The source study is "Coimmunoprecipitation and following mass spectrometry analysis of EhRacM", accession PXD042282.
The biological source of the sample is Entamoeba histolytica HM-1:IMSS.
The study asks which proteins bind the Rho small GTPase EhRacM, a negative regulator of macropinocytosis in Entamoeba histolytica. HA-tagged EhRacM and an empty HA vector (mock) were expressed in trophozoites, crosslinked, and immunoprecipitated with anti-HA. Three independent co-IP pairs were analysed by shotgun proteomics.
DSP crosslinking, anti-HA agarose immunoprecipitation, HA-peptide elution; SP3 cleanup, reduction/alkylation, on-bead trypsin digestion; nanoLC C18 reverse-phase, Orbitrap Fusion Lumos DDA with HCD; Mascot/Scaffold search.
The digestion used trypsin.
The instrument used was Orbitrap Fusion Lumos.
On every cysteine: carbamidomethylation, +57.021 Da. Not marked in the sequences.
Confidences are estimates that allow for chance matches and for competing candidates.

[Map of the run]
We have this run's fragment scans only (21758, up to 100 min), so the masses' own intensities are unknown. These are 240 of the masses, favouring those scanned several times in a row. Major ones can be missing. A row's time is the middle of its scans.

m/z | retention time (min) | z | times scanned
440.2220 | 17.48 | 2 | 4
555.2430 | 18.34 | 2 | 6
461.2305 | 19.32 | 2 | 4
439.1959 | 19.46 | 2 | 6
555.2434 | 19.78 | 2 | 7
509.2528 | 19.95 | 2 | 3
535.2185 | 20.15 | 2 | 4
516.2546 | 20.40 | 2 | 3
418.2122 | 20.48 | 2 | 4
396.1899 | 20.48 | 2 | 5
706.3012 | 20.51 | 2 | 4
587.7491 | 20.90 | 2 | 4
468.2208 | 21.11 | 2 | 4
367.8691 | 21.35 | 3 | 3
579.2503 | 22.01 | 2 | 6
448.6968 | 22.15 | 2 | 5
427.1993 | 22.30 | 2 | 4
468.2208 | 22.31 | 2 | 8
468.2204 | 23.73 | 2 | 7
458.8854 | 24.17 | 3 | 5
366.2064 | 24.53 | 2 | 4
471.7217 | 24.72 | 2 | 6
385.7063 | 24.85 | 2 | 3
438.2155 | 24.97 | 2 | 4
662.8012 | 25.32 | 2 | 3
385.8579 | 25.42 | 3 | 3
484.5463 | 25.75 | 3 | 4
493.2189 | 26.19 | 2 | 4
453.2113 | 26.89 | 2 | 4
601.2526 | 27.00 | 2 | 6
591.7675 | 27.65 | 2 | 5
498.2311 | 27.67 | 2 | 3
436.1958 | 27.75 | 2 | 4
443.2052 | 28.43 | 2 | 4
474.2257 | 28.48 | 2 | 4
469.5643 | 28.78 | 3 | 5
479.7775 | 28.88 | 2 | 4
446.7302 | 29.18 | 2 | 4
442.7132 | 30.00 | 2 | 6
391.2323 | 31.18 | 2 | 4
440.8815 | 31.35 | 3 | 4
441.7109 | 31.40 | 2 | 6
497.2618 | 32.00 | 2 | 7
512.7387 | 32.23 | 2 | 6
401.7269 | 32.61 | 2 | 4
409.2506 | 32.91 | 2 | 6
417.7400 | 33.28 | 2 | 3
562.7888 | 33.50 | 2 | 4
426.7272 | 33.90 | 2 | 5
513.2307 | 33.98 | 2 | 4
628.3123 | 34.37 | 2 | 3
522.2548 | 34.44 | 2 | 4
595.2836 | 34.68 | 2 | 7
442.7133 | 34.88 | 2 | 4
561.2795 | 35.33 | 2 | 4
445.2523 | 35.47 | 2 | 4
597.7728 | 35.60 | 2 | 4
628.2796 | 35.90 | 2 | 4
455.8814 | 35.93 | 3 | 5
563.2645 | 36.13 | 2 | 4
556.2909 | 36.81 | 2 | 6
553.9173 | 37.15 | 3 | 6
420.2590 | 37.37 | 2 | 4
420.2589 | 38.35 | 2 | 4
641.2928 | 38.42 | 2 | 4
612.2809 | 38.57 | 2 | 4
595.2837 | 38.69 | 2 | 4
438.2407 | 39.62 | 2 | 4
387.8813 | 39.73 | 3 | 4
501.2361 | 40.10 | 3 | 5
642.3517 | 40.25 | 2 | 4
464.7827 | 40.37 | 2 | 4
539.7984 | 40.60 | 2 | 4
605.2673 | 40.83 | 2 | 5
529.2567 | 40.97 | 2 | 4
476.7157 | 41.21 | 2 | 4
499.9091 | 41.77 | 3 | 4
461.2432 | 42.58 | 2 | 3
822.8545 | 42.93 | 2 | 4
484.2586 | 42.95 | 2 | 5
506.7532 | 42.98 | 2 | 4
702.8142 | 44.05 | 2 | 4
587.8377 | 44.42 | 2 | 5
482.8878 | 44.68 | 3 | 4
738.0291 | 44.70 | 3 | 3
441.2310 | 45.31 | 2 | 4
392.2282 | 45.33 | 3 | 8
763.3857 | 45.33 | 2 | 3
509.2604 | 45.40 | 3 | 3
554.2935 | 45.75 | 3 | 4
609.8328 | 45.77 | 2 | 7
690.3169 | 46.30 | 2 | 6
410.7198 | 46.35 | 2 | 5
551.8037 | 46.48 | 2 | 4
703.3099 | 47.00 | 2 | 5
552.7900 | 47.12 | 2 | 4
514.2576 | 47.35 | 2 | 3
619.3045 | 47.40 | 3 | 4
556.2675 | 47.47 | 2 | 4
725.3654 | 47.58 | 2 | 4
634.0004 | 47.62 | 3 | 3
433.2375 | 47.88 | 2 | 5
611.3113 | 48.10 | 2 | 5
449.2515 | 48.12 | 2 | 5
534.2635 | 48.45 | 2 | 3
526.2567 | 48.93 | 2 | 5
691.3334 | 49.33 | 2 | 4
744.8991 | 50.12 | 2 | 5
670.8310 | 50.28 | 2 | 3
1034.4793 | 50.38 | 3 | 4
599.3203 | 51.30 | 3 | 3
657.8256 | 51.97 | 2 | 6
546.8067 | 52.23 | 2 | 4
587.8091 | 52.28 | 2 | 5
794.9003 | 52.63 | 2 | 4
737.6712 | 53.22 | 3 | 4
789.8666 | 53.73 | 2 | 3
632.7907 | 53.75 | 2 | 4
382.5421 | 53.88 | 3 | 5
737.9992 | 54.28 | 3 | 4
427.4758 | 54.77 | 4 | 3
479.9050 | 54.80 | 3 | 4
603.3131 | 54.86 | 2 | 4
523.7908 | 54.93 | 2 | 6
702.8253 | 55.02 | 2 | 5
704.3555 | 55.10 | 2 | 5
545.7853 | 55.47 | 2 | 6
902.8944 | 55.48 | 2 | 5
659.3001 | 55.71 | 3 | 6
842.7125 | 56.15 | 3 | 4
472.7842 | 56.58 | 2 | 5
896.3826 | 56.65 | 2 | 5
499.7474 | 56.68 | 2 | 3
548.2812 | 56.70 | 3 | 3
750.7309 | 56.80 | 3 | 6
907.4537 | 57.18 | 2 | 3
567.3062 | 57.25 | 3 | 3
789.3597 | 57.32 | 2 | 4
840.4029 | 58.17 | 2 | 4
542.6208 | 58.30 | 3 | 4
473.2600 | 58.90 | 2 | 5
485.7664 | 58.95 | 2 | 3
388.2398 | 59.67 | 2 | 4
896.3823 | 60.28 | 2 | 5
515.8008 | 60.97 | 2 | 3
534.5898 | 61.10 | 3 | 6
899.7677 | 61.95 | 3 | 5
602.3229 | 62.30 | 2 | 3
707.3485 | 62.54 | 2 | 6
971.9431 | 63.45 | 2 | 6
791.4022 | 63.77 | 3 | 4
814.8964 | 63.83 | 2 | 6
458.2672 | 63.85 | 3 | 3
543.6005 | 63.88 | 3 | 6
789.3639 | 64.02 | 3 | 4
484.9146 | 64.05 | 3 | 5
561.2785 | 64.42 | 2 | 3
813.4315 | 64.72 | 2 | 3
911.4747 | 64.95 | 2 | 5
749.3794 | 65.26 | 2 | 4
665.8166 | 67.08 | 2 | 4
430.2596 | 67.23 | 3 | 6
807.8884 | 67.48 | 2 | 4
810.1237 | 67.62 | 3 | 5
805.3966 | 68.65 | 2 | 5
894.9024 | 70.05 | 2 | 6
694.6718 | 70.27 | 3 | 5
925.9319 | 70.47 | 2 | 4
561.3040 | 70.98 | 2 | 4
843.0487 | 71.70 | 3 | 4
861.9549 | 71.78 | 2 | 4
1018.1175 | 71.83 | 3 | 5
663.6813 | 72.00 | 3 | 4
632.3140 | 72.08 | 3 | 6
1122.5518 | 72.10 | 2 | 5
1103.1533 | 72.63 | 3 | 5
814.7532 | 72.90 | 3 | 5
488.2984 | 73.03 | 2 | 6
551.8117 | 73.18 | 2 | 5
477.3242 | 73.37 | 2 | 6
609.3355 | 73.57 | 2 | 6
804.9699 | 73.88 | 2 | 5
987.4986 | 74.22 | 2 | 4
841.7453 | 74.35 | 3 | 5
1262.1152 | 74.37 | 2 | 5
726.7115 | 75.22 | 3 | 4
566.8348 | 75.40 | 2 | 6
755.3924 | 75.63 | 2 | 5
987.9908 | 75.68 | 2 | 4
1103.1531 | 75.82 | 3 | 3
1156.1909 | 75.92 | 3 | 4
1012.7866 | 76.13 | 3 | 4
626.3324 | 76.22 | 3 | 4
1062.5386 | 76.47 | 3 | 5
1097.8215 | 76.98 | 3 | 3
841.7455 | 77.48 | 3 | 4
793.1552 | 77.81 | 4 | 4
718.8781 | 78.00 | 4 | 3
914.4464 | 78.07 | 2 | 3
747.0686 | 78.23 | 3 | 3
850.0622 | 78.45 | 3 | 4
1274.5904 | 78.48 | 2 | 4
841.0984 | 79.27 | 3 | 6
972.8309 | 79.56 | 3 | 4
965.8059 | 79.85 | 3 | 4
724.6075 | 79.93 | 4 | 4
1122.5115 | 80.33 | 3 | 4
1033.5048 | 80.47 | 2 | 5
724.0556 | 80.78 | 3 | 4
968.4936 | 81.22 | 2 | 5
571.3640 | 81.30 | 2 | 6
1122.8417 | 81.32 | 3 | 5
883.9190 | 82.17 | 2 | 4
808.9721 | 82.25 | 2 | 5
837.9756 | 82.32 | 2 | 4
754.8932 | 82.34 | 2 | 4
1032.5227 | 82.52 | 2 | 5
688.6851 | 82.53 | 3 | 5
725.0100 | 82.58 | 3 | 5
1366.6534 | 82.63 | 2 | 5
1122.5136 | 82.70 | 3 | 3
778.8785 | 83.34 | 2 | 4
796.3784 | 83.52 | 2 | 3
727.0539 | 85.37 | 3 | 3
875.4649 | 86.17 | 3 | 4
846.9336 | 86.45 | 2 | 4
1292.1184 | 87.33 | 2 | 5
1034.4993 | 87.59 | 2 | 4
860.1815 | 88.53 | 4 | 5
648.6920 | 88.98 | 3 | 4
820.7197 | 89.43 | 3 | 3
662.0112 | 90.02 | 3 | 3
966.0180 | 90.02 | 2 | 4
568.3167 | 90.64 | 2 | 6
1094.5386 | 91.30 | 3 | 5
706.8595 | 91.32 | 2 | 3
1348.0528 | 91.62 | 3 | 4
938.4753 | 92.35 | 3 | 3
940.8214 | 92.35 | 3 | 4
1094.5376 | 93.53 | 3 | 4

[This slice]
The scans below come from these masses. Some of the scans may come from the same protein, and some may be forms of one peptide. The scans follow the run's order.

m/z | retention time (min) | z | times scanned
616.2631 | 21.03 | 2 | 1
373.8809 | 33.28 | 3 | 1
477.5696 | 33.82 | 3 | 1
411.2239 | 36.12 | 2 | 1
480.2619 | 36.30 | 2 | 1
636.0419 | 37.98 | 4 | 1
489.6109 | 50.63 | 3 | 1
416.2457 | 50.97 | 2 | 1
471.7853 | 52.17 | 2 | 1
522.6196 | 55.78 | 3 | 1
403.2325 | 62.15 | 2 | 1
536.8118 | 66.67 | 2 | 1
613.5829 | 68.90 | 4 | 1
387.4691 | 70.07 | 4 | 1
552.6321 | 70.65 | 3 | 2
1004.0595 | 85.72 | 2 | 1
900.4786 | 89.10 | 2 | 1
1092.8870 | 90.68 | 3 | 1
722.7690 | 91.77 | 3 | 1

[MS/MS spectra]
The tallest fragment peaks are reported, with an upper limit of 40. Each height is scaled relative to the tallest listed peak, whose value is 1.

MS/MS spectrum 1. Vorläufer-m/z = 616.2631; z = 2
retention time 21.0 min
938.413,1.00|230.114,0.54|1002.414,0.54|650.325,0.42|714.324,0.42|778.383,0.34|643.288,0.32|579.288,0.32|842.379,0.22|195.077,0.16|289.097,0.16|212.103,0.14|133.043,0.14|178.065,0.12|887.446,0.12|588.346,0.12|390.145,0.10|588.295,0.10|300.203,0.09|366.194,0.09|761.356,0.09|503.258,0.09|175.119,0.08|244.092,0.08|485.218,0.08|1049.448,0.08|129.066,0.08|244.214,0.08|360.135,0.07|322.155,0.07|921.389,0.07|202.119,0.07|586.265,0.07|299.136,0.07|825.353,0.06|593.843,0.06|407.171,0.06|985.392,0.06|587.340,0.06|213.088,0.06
Call: TQCQAGTYM[+15.9949]R
P(correct): 99%
Marked peaks: 175.119 = y1; 322.155 = y2; 485.218 = y3; 586.265 = y4; 643.288 = y5; 714.324 = y6; 842.379 = y7; 1002.414 = y8; 230.114 = b2; 390.145 = b3; 579.288 = y5-CH4SO; 650.325 = y6-CH4SO; 778.383 = y7-CH4SO; 825.353 = y7-NH3; 938.413 = y8-CH4SO; 985.392 = y8-NH3; 212.103 = b2-H2O; 213.088 = b2-NH3; 202.119 = a2; 129.066 = internal-AG; 289.097 = internal-QC; 360.135 = internal-CQA; 133.043 = immonium C(cam)

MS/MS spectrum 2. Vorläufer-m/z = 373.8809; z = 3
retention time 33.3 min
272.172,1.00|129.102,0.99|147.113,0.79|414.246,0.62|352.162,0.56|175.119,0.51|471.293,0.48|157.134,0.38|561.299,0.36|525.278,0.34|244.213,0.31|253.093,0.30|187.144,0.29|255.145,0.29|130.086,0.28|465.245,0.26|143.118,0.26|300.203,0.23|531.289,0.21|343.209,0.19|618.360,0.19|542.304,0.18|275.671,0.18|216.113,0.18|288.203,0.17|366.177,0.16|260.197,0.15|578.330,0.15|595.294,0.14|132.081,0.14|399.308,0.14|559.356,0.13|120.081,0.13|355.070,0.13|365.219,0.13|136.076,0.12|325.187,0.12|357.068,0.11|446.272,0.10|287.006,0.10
Call: VDHIIQAAPR
P(correct): 99%
Marked peaks: 175.119 = y1; 272.172 = y2; 343.209 = y3; 414.246 = y4; 542.304 = y5; 352.162 = b3; 465.245 = b4; 578.330 = b5; 255.145 = y2-NH3; 525.278 = y5-NH3; 366.177 = internal-DHI

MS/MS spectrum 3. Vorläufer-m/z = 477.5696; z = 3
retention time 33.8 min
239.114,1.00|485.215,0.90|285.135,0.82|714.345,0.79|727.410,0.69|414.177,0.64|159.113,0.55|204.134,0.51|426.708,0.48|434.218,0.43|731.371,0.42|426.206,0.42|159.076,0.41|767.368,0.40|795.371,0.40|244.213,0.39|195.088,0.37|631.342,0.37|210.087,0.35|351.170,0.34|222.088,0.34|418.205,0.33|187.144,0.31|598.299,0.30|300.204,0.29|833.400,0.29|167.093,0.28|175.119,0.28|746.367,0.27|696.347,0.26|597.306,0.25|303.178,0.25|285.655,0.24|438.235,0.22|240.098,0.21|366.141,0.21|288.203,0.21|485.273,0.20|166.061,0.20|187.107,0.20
Call: FHEAISDEQQVK
P(correct): 99%
Marked peaks: 631.342 = y5; 746.367 = y6; 833.400 = y7; 285.135 = b2; 414.177 = b3; 485.215 = b4; 598.299 = b5; 485.273 = y4-NH3

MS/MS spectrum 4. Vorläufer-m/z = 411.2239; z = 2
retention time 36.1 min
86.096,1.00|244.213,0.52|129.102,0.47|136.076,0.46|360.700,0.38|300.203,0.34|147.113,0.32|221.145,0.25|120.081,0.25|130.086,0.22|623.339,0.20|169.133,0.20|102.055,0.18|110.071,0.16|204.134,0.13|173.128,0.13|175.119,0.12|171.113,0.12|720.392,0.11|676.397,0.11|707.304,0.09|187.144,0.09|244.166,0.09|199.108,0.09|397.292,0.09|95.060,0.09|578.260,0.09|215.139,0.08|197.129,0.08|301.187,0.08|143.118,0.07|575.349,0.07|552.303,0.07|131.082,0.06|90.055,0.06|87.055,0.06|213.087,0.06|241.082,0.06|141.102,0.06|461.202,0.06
Call: TPAEYLK
P(correct): 99%
Marked peaks: 147.113 = y1; 552.303 = y4; 623.339 = y5; 720.392 = y6; 360.700 = y6++; 199.108 = b2; 129.102 = y1-H2O; 130.086 = y1-NH3; 171.113 = a2; 461.202 = internal-PAEY; 86.096 = immonium L/I; 102.055 = immonium E; 136.076 = immonium Y

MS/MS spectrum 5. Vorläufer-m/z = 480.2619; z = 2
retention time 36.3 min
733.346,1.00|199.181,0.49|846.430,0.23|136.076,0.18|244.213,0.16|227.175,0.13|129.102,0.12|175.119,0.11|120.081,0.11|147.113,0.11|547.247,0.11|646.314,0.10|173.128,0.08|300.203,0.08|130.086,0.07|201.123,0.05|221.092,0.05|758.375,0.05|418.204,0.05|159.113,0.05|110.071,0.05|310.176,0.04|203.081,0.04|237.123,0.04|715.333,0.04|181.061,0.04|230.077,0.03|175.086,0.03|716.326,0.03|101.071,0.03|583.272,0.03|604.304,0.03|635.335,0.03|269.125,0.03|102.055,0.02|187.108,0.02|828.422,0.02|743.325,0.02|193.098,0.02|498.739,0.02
Call: ILSVENER
P(correct): 99%
Marked peaks: 175.119 = y1; 418.204 = y3; 547.247 = y4; 646.314 = y5; 733.346 = y6; 846.430 = y7; 227.175 = b2; 715.333 = y6-H2O; 716.326 = y6-NH3; 828.422 = y7-H2O; 199.181 = a2; 159.113 = internal-SV-CO; 173.128 = internal-LS-CO; 187.108 = internal-SV; 201.123 = internal-LS; 102.055 = immonium E

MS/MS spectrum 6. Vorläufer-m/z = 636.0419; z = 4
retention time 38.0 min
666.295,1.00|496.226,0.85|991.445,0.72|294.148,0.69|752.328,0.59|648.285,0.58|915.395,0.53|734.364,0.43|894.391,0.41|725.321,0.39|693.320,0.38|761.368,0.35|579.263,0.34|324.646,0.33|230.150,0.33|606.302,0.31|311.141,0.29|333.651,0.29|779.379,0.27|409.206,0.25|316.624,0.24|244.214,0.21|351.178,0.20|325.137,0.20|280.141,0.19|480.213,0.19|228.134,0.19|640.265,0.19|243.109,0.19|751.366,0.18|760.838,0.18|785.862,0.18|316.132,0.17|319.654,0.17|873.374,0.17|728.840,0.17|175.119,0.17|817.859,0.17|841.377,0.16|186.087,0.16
Call: AAHANNSIQNAGLDM[+15.9949]EHGTIADM[+15.9949]K
P(correct): 99%
Marked peaks: 294.148 = y2; 480.213 = y4; 751.366 = y7; 640.265 = y11++; 725.321 = y13++; 760.838 = y14++; 817.859 = y15++; 280.141 = b3; 351.178 = b4; 579.263 = b6; 666.295 = b7; 333.651 = b7++; 779.379 = b8; 230.150 = y2-CH4SO; 693.320 = y13-CH4SO++; 728.840 = y14-CH4SO++; 752.328 = y14-NH3++; 785.862 = y15-CH4SO++; 873.374 = y16-NH3++; 648.285 = b7-H2O; 324.646 = b7-H2O++; 325.137 = b7-NH3++; 761.368 = b8-H2O; 915.395 = b18-H2O++; 186.087 = internal-AN; 243.109 = internal-QN

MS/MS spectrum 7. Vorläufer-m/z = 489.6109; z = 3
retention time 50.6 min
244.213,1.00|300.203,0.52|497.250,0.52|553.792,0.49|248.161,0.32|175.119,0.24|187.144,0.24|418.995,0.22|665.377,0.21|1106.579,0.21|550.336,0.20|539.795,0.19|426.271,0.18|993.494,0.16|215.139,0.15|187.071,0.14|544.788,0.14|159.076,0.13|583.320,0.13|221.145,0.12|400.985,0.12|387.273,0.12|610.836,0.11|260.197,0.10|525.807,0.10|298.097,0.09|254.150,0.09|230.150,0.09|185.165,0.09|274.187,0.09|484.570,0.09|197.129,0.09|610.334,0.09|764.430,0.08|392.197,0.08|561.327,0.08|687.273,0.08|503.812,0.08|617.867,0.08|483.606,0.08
Call: HCVRPLETLLTK
P(correct): 90%
Marked peaks: 248.161 = y2; 665.377 = y11++; 298.097 = b2; 993.494 = b8; 497.250 = b8++; 1106.579 = b9; 553.792 = b9++; 610.334 = b10++; 230.150 = y2-H2O; 544.788 = b9-H2O++; 483.606 = prec-H2O+++; 610.836 = b10++ isotope

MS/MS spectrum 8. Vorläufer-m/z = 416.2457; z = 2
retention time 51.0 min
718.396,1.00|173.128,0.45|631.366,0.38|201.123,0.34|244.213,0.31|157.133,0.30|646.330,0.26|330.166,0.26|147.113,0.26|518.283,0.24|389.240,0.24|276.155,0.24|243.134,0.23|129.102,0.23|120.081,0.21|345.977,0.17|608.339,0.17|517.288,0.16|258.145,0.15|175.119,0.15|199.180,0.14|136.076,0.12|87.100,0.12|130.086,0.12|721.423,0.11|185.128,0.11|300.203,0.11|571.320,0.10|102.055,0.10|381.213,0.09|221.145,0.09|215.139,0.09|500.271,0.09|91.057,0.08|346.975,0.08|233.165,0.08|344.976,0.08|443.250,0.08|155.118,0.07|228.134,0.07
Call: ITDLIEK
P(correct): 90%
Marked peaks: 147.113 = y1; 276.155 = y2; 389.240 = y3; 718.396 = y6; 215.139 = b2; 330.166 = b3; 443.250 = b4; 129.102 = y1-H2O; 130.086 = y1-NH3; 258.145 = y2-H2O; 102.055 = immonium E

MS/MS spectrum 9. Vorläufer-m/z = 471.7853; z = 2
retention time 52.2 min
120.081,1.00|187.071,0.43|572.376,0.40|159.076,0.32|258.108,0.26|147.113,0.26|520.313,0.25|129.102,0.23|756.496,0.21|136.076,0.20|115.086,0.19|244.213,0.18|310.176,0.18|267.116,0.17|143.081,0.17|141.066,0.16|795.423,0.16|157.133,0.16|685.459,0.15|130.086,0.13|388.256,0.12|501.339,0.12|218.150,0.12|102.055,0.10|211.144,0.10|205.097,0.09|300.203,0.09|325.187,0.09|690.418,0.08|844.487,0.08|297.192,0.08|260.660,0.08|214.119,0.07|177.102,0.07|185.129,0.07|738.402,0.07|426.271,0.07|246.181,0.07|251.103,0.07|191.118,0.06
Call: GEAIALGIAK
P(correct): 99%
Marked peaks: 147.113 = y1; 218.150 = y2; 388.256 = y4; 501.339 = y5; 572.376 = y6; 685.459 = y7; 756.496 = y8; 187.071 = b2; 258.108 = b3; 129.102 = y1-H2O; 130.086 = y1-NH3; 159.076 = a2; 102.055 = immonium E

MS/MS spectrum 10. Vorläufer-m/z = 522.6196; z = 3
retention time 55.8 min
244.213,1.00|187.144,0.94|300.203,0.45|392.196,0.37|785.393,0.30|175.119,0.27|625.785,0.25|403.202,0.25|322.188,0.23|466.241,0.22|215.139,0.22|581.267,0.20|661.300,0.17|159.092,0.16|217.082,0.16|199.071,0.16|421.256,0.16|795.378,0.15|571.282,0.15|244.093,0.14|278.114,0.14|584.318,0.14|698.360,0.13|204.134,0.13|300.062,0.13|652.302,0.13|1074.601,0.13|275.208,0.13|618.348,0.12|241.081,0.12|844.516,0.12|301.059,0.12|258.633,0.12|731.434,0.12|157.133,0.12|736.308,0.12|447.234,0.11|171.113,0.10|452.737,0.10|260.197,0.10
Call: TIYNTELLEVDKK
P(correct): 99%
Marked peaks: 275.208 = y2; 618.348 = y5; 731.434 = y6; 844.516 = y7; 1074.601 = y9; 215.139 = b2; 187.144 = a2

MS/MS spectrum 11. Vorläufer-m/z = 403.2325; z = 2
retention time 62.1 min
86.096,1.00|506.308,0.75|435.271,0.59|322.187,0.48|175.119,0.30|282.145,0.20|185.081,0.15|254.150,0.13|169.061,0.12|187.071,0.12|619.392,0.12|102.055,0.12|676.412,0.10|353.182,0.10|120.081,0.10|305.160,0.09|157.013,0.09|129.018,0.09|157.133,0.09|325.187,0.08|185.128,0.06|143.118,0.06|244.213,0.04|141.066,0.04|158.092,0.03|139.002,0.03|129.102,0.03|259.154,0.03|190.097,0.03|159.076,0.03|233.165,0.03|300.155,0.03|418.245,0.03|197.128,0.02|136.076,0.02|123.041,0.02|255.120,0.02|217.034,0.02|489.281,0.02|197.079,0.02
Call: EGLALFR
P(correct): 99%
Marked peaks: 175.119 = y1; 322.187 = y2; 435.271 = y3; 506.308 = y4; 619.392 = y5; 676.412 = y6; 187.071 = b2; 300.155 = b3; 158.092 = y1-NH3; 305.160 = y2-NH3; 418.245 = y3-NH3; 489.281 = y4-NH3; 169.061 = b2-H2O; 282.145 = b3-H2O; 353.182 = b4-H2O; 102.055 = a1; 159.076 = a2; 157.133 = internal-LA-CO; 185.128 = internal-LA; 86.096 = immonium L/I; 120.081 = immonium F

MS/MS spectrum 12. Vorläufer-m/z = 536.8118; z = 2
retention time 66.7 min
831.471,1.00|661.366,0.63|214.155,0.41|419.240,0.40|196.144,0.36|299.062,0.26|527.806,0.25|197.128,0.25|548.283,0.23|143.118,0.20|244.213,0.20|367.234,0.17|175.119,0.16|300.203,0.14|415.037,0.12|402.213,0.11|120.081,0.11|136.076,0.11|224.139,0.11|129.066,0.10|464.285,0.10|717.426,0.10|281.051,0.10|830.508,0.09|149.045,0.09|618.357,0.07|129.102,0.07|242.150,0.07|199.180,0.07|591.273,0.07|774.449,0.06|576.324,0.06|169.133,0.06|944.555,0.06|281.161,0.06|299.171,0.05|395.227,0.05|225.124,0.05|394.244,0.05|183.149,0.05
Call: QIGIIEPFR
P(correct): 99%
Marked peaks: 175.119 = y1; 419.240 = y3; 548.283 = y4; 661.366 = y5; 774.449 = y6; 831.471 = y7; 944.555 = y8; 242.150 = b2; 299.171 = b3; 402.213 = y3-NH3; 224.139 = b2-H2O; 225.124 = b2-NH3; 281.161 = b3-H2O; 394.244 = b4-H2O; 395.227 = b4-NH3; 214.155 = a2; 527.806 = prec-H2O++; 120.081 = immonium F

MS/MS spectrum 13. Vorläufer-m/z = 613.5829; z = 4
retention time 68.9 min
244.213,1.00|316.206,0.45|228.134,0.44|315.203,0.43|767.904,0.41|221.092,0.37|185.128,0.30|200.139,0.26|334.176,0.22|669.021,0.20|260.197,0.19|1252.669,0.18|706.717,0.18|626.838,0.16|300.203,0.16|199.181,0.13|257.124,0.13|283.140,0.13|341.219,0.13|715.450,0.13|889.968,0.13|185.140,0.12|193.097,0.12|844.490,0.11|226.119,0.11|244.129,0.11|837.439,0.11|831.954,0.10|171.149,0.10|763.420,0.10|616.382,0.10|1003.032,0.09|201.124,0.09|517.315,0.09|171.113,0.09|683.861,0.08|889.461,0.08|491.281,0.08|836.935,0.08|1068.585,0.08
Call: YGIINLDKPANPSSHEVVAWLK
P(correct): 99%
Marked peaks: 260.197 = y2; 517.315 = y4; 616.382 = y5; 715.450 = y6; 844.490 = y7; 491.281 = y8++; 1068.585 = y9; 1252.669 = y11; 626.838 = y11++; 683.861 = y12++; 767.904 = y14++; 831.954 = y15++; 889.461 = y16++; 1003.032 = y18++; 669.021 = y18+++; 706.717 = y19+++; 763.420 = y21+++; 221.092 = b2; 334.176 = b3; 193.097 = a2; 171.113 = internal-GI; 200.139 = internal-IN-CO; 228.134 = internal-IN; 244.129 = internal-DK; 283.140 = internal-PAN; 341.219 = internal-IIN; 889.968 = y16++ isotope

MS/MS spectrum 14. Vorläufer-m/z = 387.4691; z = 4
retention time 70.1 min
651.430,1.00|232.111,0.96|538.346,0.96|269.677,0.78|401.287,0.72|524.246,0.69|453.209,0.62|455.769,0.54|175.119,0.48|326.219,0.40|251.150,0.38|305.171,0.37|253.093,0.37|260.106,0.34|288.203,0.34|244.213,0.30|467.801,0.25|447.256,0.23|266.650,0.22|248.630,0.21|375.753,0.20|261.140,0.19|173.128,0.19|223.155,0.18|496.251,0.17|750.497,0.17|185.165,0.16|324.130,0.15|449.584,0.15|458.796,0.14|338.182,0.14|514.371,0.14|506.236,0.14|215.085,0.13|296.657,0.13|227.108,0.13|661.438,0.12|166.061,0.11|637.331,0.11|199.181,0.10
Call: SLHDALCVLHIIR
P(correct): 99%
Marked peaks: 175.119 = y1; 288.203 = y2; 401.287 = y3; 538.346 = y4; 269.677 = y4++; 651.430 = y5; 326.219 = y5++; 750.497 = y6; 375.753 = y6++; 455.769 = y7++; 449.584 = y11+++; 338.182 = b3; 453.209 = b4; 227.108 = b4++; 524.246 = b5; 637.331 = b6; 447.256 = y7-NH3++; 506.236 = b5-H2O; 496.251 = b9-H2O++; 173.128 = a2; 223.155 = internal-LH-CO; 232.111 = internal-CV-CO; 251.150 = internal-LH; 253.093 = internal-HD; 260.106 = internal-CV; 324.130 = internal-HDA

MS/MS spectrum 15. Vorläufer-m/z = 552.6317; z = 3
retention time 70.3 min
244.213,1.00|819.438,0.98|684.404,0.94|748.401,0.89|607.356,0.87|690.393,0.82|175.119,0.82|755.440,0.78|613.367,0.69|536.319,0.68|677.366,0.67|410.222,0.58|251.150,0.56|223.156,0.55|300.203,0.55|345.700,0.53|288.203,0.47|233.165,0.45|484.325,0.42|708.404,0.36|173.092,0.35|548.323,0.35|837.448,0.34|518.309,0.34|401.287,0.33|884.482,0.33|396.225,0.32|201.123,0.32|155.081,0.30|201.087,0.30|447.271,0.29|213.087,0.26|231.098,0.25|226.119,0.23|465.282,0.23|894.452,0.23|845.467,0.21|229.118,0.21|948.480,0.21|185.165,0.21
Call: HILTAATEAAEM[+15.9949]IIR
P(correct): 99%
Marked peaks: 175.119 = y1; 288.203 = y2; 401.287 = y3; 548.323 = y4; 677.366 = y5; 748.401 = y6; 819.438 = y7; 410.222 = y7++; 948.480 = y8; 251.150 = b2; 465.282 = b4; 536.319 = b5; 607.356 = b6; 708.404 = b7; 837.448 = b8; 484.325 = y4-CH4SO; 613.367 = y5-CH4SO; 684.404 = y6-CH4SO; 755.440 = y7-CH4SO; 884.482 = y8-CH4SO; 447.271 = b4-H2O; 518.309 = b5-H2O; 690.393 = b7-H2O; 345.700 = b7-H2O++; 223.156 = a2; 155.081 = internal-TA-H2O; 173.092 = internal-TA; 201.087 = internal-EA; 213.087 = internal-TE-H2O; 231.098 = internal-TE

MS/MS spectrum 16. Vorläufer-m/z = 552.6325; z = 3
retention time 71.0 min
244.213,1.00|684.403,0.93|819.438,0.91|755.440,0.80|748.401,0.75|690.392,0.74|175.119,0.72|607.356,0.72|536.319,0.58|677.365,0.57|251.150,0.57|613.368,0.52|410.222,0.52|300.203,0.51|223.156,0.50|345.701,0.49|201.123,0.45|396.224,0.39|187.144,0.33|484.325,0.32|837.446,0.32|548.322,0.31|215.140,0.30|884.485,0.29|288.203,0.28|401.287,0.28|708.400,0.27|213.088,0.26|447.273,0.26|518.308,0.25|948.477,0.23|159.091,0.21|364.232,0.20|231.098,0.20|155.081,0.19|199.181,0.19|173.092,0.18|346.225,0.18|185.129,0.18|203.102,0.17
The same precursor as scan 15. The peaks in common include that scan's y2, y3, y4, y5, y6, y7, y7++ and y8.
Call: HILTAATEAAEM[+15.9949]IIR
P(correct): 99%
Marked peaks: 175.119 = y1; 288.203 = y2; 401.287 = y3; 548.322 = y4; 677.365 = y5; 748.401 = y6; 819.438 = y7; 410.222 = y7++; 948.477 = y8; 251.150 = b2; 364.232 = b3; 536.319 = b5; 607.356 = b6; 708.400 = b7; 837.446 = b8; 484.325 = y4-CH4SO; 613.368 = y5-CH4SO; 684.403 = y6-CH4SO; 755.440 = y7-CH4SO; 884.485 = y8-CH4SO; 346.225 = b3-H2O; 447.273 = b4-H2O; 518.308 = b5-H2O; 690.392 = b7-H2O; 345.701 = b7-H2O++; 223.156 = a2; 155.081 = internal-TA-H2O; 173.092 = internal-TA; 187.144 = internal-LT-CO; 203.102 = internal-TE-CO; 213.088 = internal-TE-H2O; 215.140 = internal-LT; 231.098 = internal-TE

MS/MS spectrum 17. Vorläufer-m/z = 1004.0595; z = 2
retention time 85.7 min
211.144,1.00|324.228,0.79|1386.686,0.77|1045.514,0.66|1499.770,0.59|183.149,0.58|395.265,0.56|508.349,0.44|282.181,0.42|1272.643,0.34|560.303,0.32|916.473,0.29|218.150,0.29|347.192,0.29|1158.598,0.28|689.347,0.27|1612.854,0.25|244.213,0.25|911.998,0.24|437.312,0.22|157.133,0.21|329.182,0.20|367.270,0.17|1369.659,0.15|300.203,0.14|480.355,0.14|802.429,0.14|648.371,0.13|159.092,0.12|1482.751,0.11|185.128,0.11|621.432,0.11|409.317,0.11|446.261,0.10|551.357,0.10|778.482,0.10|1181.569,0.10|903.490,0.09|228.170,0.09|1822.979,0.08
Call: ALPLLLNNIENLENVEAK
P(correct): 99%
Marked peaks: 218.150 = y2; 347.192 = y3; 446.261 = y4; 560.303 = y5; 689.347 = y6; 802.429 = y7; 916.473 = y8; 1045.514 = y9; 1158.598 = y10; 1272.643 = y11; 1386.686 = y12; 1499.770 = y13; 1612.854 = y14; 1822.979 = y16; 911.998 = y16++; 185.128 = b2; 282.181 = b3; 395.265 = b4; 508.349 = b5; 621.432 = b6; 329.182 = y3-H2O; 1369.659 = y12-NH3; 1482.751 = y13-NH3; 903.490 = y16-NH3++; 157.133 = a2; 367.270 = a4; 480.355 = a5; 183.149 = internal-LP-CO; 211.144 = internal-LP; 324.228 = internal-LPL; 437.312 = internal-LPLL; 551.357 = internal-PLLLN

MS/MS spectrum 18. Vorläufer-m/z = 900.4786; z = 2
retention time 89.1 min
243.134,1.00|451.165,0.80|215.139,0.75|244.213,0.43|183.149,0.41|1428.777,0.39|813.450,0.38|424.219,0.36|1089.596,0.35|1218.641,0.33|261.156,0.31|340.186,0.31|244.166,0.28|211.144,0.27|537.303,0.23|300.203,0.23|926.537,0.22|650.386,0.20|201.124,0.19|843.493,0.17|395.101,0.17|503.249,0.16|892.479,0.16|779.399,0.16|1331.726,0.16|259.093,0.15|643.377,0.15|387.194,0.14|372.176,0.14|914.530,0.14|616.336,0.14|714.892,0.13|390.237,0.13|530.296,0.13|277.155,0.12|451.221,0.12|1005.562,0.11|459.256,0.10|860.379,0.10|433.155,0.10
Call: LEEPLEYLYLLYNK
P(correct): 99%
Marked peaks: 261.156 = y2; 424.219 = y3; 537.303 = y4; 650.386 = y5; 813.450 = y6; 926.537 = y7; 1089.596 = y8; 1218.641 = y9; 1331.726 = y10; 1428.777 = y11; 714.892 = y11++; 243.134 = b2; 372.176 = b3; 451.221 = b4-H2O; 215.139 = a2; 183.149 = internal-PL-CO; 211.144 = internal-PL; 259.093 = internal-EE; 277.155 = internal-YL; 340.186 = internal-EPL; 390.237 = internal-LYL; 503.249 = internal-PLEY; 616.336 = internal-PLEYL; 779.399 = internal-PLEYLY

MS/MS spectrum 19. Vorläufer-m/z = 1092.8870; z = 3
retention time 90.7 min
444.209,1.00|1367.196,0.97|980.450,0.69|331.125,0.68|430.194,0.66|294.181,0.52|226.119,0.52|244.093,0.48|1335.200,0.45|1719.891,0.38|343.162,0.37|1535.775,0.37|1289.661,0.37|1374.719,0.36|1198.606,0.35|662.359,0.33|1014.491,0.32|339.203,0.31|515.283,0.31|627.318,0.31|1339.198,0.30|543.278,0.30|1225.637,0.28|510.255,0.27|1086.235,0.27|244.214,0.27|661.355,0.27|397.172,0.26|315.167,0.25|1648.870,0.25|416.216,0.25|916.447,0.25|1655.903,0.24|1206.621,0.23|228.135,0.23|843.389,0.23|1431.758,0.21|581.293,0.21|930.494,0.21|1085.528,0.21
Call: ISNEVPQLSESCLVALSEILIHTDGM[+15.9949]YLK as its M+1 isotope
P(correct): 90%
Marked peaks: 627.318 = y5; 843.389 = y7; 980.450 = y8; 1206.621 = y10; 1535.775 = y13; 1648.870 = y14; 1719.891 = y15; 1367.196 = y24++; 315.167 = b3; 444.209 = b4; 543.278 = b5; 916.447 = y8-CH4SO; 1655.903 = y15-CH4SO; 1335.200 = y24-CH4SO++; 416.216 = a4; 515.283 = a5; 331.125 = internal-SNE; 339.203 = internal-PQL; 343.162 = internal-NEV; 430.194 = internal-SNEV

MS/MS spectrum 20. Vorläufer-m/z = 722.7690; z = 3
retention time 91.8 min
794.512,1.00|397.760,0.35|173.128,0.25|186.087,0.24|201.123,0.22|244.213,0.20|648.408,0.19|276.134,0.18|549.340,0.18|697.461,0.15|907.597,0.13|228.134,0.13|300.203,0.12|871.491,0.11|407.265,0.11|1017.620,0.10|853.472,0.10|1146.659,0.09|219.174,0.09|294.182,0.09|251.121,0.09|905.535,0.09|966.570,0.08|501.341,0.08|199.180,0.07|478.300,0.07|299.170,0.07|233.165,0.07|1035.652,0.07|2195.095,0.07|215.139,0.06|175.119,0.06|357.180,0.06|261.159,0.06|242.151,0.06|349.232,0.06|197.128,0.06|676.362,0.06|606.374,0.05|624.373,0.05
Call: TVINTLTGALFQLPPVIAAVK
P(correct): 90%
Marked peaks: 501.341 = y5; 697.461 = y7; 349.232 = y7++; 794.512 = y8; 397.760 = y8++; 907.597 = y9; 1035.652 = y10; 648.408 = y12++; 201.123 = b2; 871.491 = b9; 624.373 = b6-H2O; 853.472 = b9-H2O; 966.570 = b10-H2O; 173.128 = a2; 197.128 = internal-PV; 215.139 = internal-TL; 228.134 = internal-IN; 233.165 = internal-LF-CO; 242.151 = internal-QL; 261.159 = internal-LF; 276.134 = internal-FQ; 294.182 = internal-PPV; 407.265 = internal-LPPV; 478.300 = internal-PPVIA; 549.340 = internal-PPVIAA

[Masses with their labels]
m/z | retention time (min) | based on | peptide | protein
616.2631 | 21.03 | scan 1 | TQCQAGTYM[+15.9949]R | Centromere/microtubule binding protein cbf5, putative (C4M8E1)
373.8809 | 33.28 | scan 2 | VDHIIQAAPR | CCT-beta (C4LVH2)
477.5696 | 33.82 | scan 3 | FHEAISDEQQVK | Centromere/microtubule binding protein cbf5, putative (C4M8E1)
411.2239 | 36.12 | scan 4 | TPAEYLK | Centromere/microtubule binding protein cbf5, putative (C4M8E1)
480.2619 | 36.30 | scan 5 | ILSVENER | Adaptor protein (AP) family protein (C4M5F2)
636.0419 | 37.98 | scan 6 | AAHANNSIQNAGLDM[+15.9949]EHGTIADM[+15.9949]K | CCT-beta (C4LVH2)
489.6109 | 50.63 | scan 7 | HCVRPLETLLTK | Centromere/microtubule binding protein cbf5, putative (C4M8E1)
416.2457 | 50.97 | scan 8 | ITDLIEK | -
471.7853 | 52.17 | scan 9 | GEAIALGIAK | Centromere/microtubule binding protein cbf5, putative (C4M8E1)
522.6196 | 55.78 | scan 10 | TIYNTELLEVDKK | Centromere/microtubule binding protein cbf5, putative (C4M8E1)
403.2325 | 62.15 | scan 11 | EGLALFR | Centromere/microtubule binding protein cbf5, putative (C4M8E1)
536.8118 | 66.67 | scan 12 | QIGIIEPFR | CCT-beta (C4LVH2)
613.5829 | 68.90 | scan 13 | YGIINLDKPANPSSHEVVAWLK | Centromere/microtubule binding protein cbf5, putative (C4M8E1)
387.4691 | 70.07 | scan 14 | SLHDALCVLHIIR | CCT-beta (C4LVH2)
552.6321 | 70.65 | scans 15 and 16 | HILTAATEAAEM[+15.9949]IIR | CCT-beta (C4LVH2)
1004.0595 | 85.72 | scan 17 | ALPLLLNNIENLENVEAK | Adaptor protein (AP) family protein (C4M5F2)
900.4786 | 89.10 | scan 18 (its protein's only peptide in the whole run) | LEEPLEYLYLLYNK | Guanine nucleotide exchange factor (C4M885) (rests on one peptide)
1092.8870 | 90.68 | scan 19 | ISNEVPQLSESCLVALSEILIHTDGM[+15.9949]YLK as its M+1 isotope | Adaptor protein (AP) family protein (C4M5F2)
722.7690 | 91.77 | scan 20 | TVINTLTGALFQLPPVIAAVK | Centromere/microtubule binding protein cbf5, putative (C4M8E1)

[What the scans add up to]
- Scans 1, 3, 4, 7, 9, 10, 11, 13 and 20: 9 peptides of Centromere/microtubule binding protein cbf5, putative (EHI_115300, C4M8E1). These scans cover residues 57-78, 127-159, 166-195, 252-263, 308-317 and 376-382 of its 484 residues.
- Scans 2, 6, 12, 14, 15 and 16: 5 peptides of CCT-beta (EHI_103270, C4LVH2). These scans cover residues 390-402, 468-500 and 504-528 of its 533 residues.
- Scans 5, 17 and 19: 3 peptides of Adaptor protein (AP) family protein (EHI_058450, C4M5F2). These scans cover residues 429-475 and 643-650 of its 874 residues.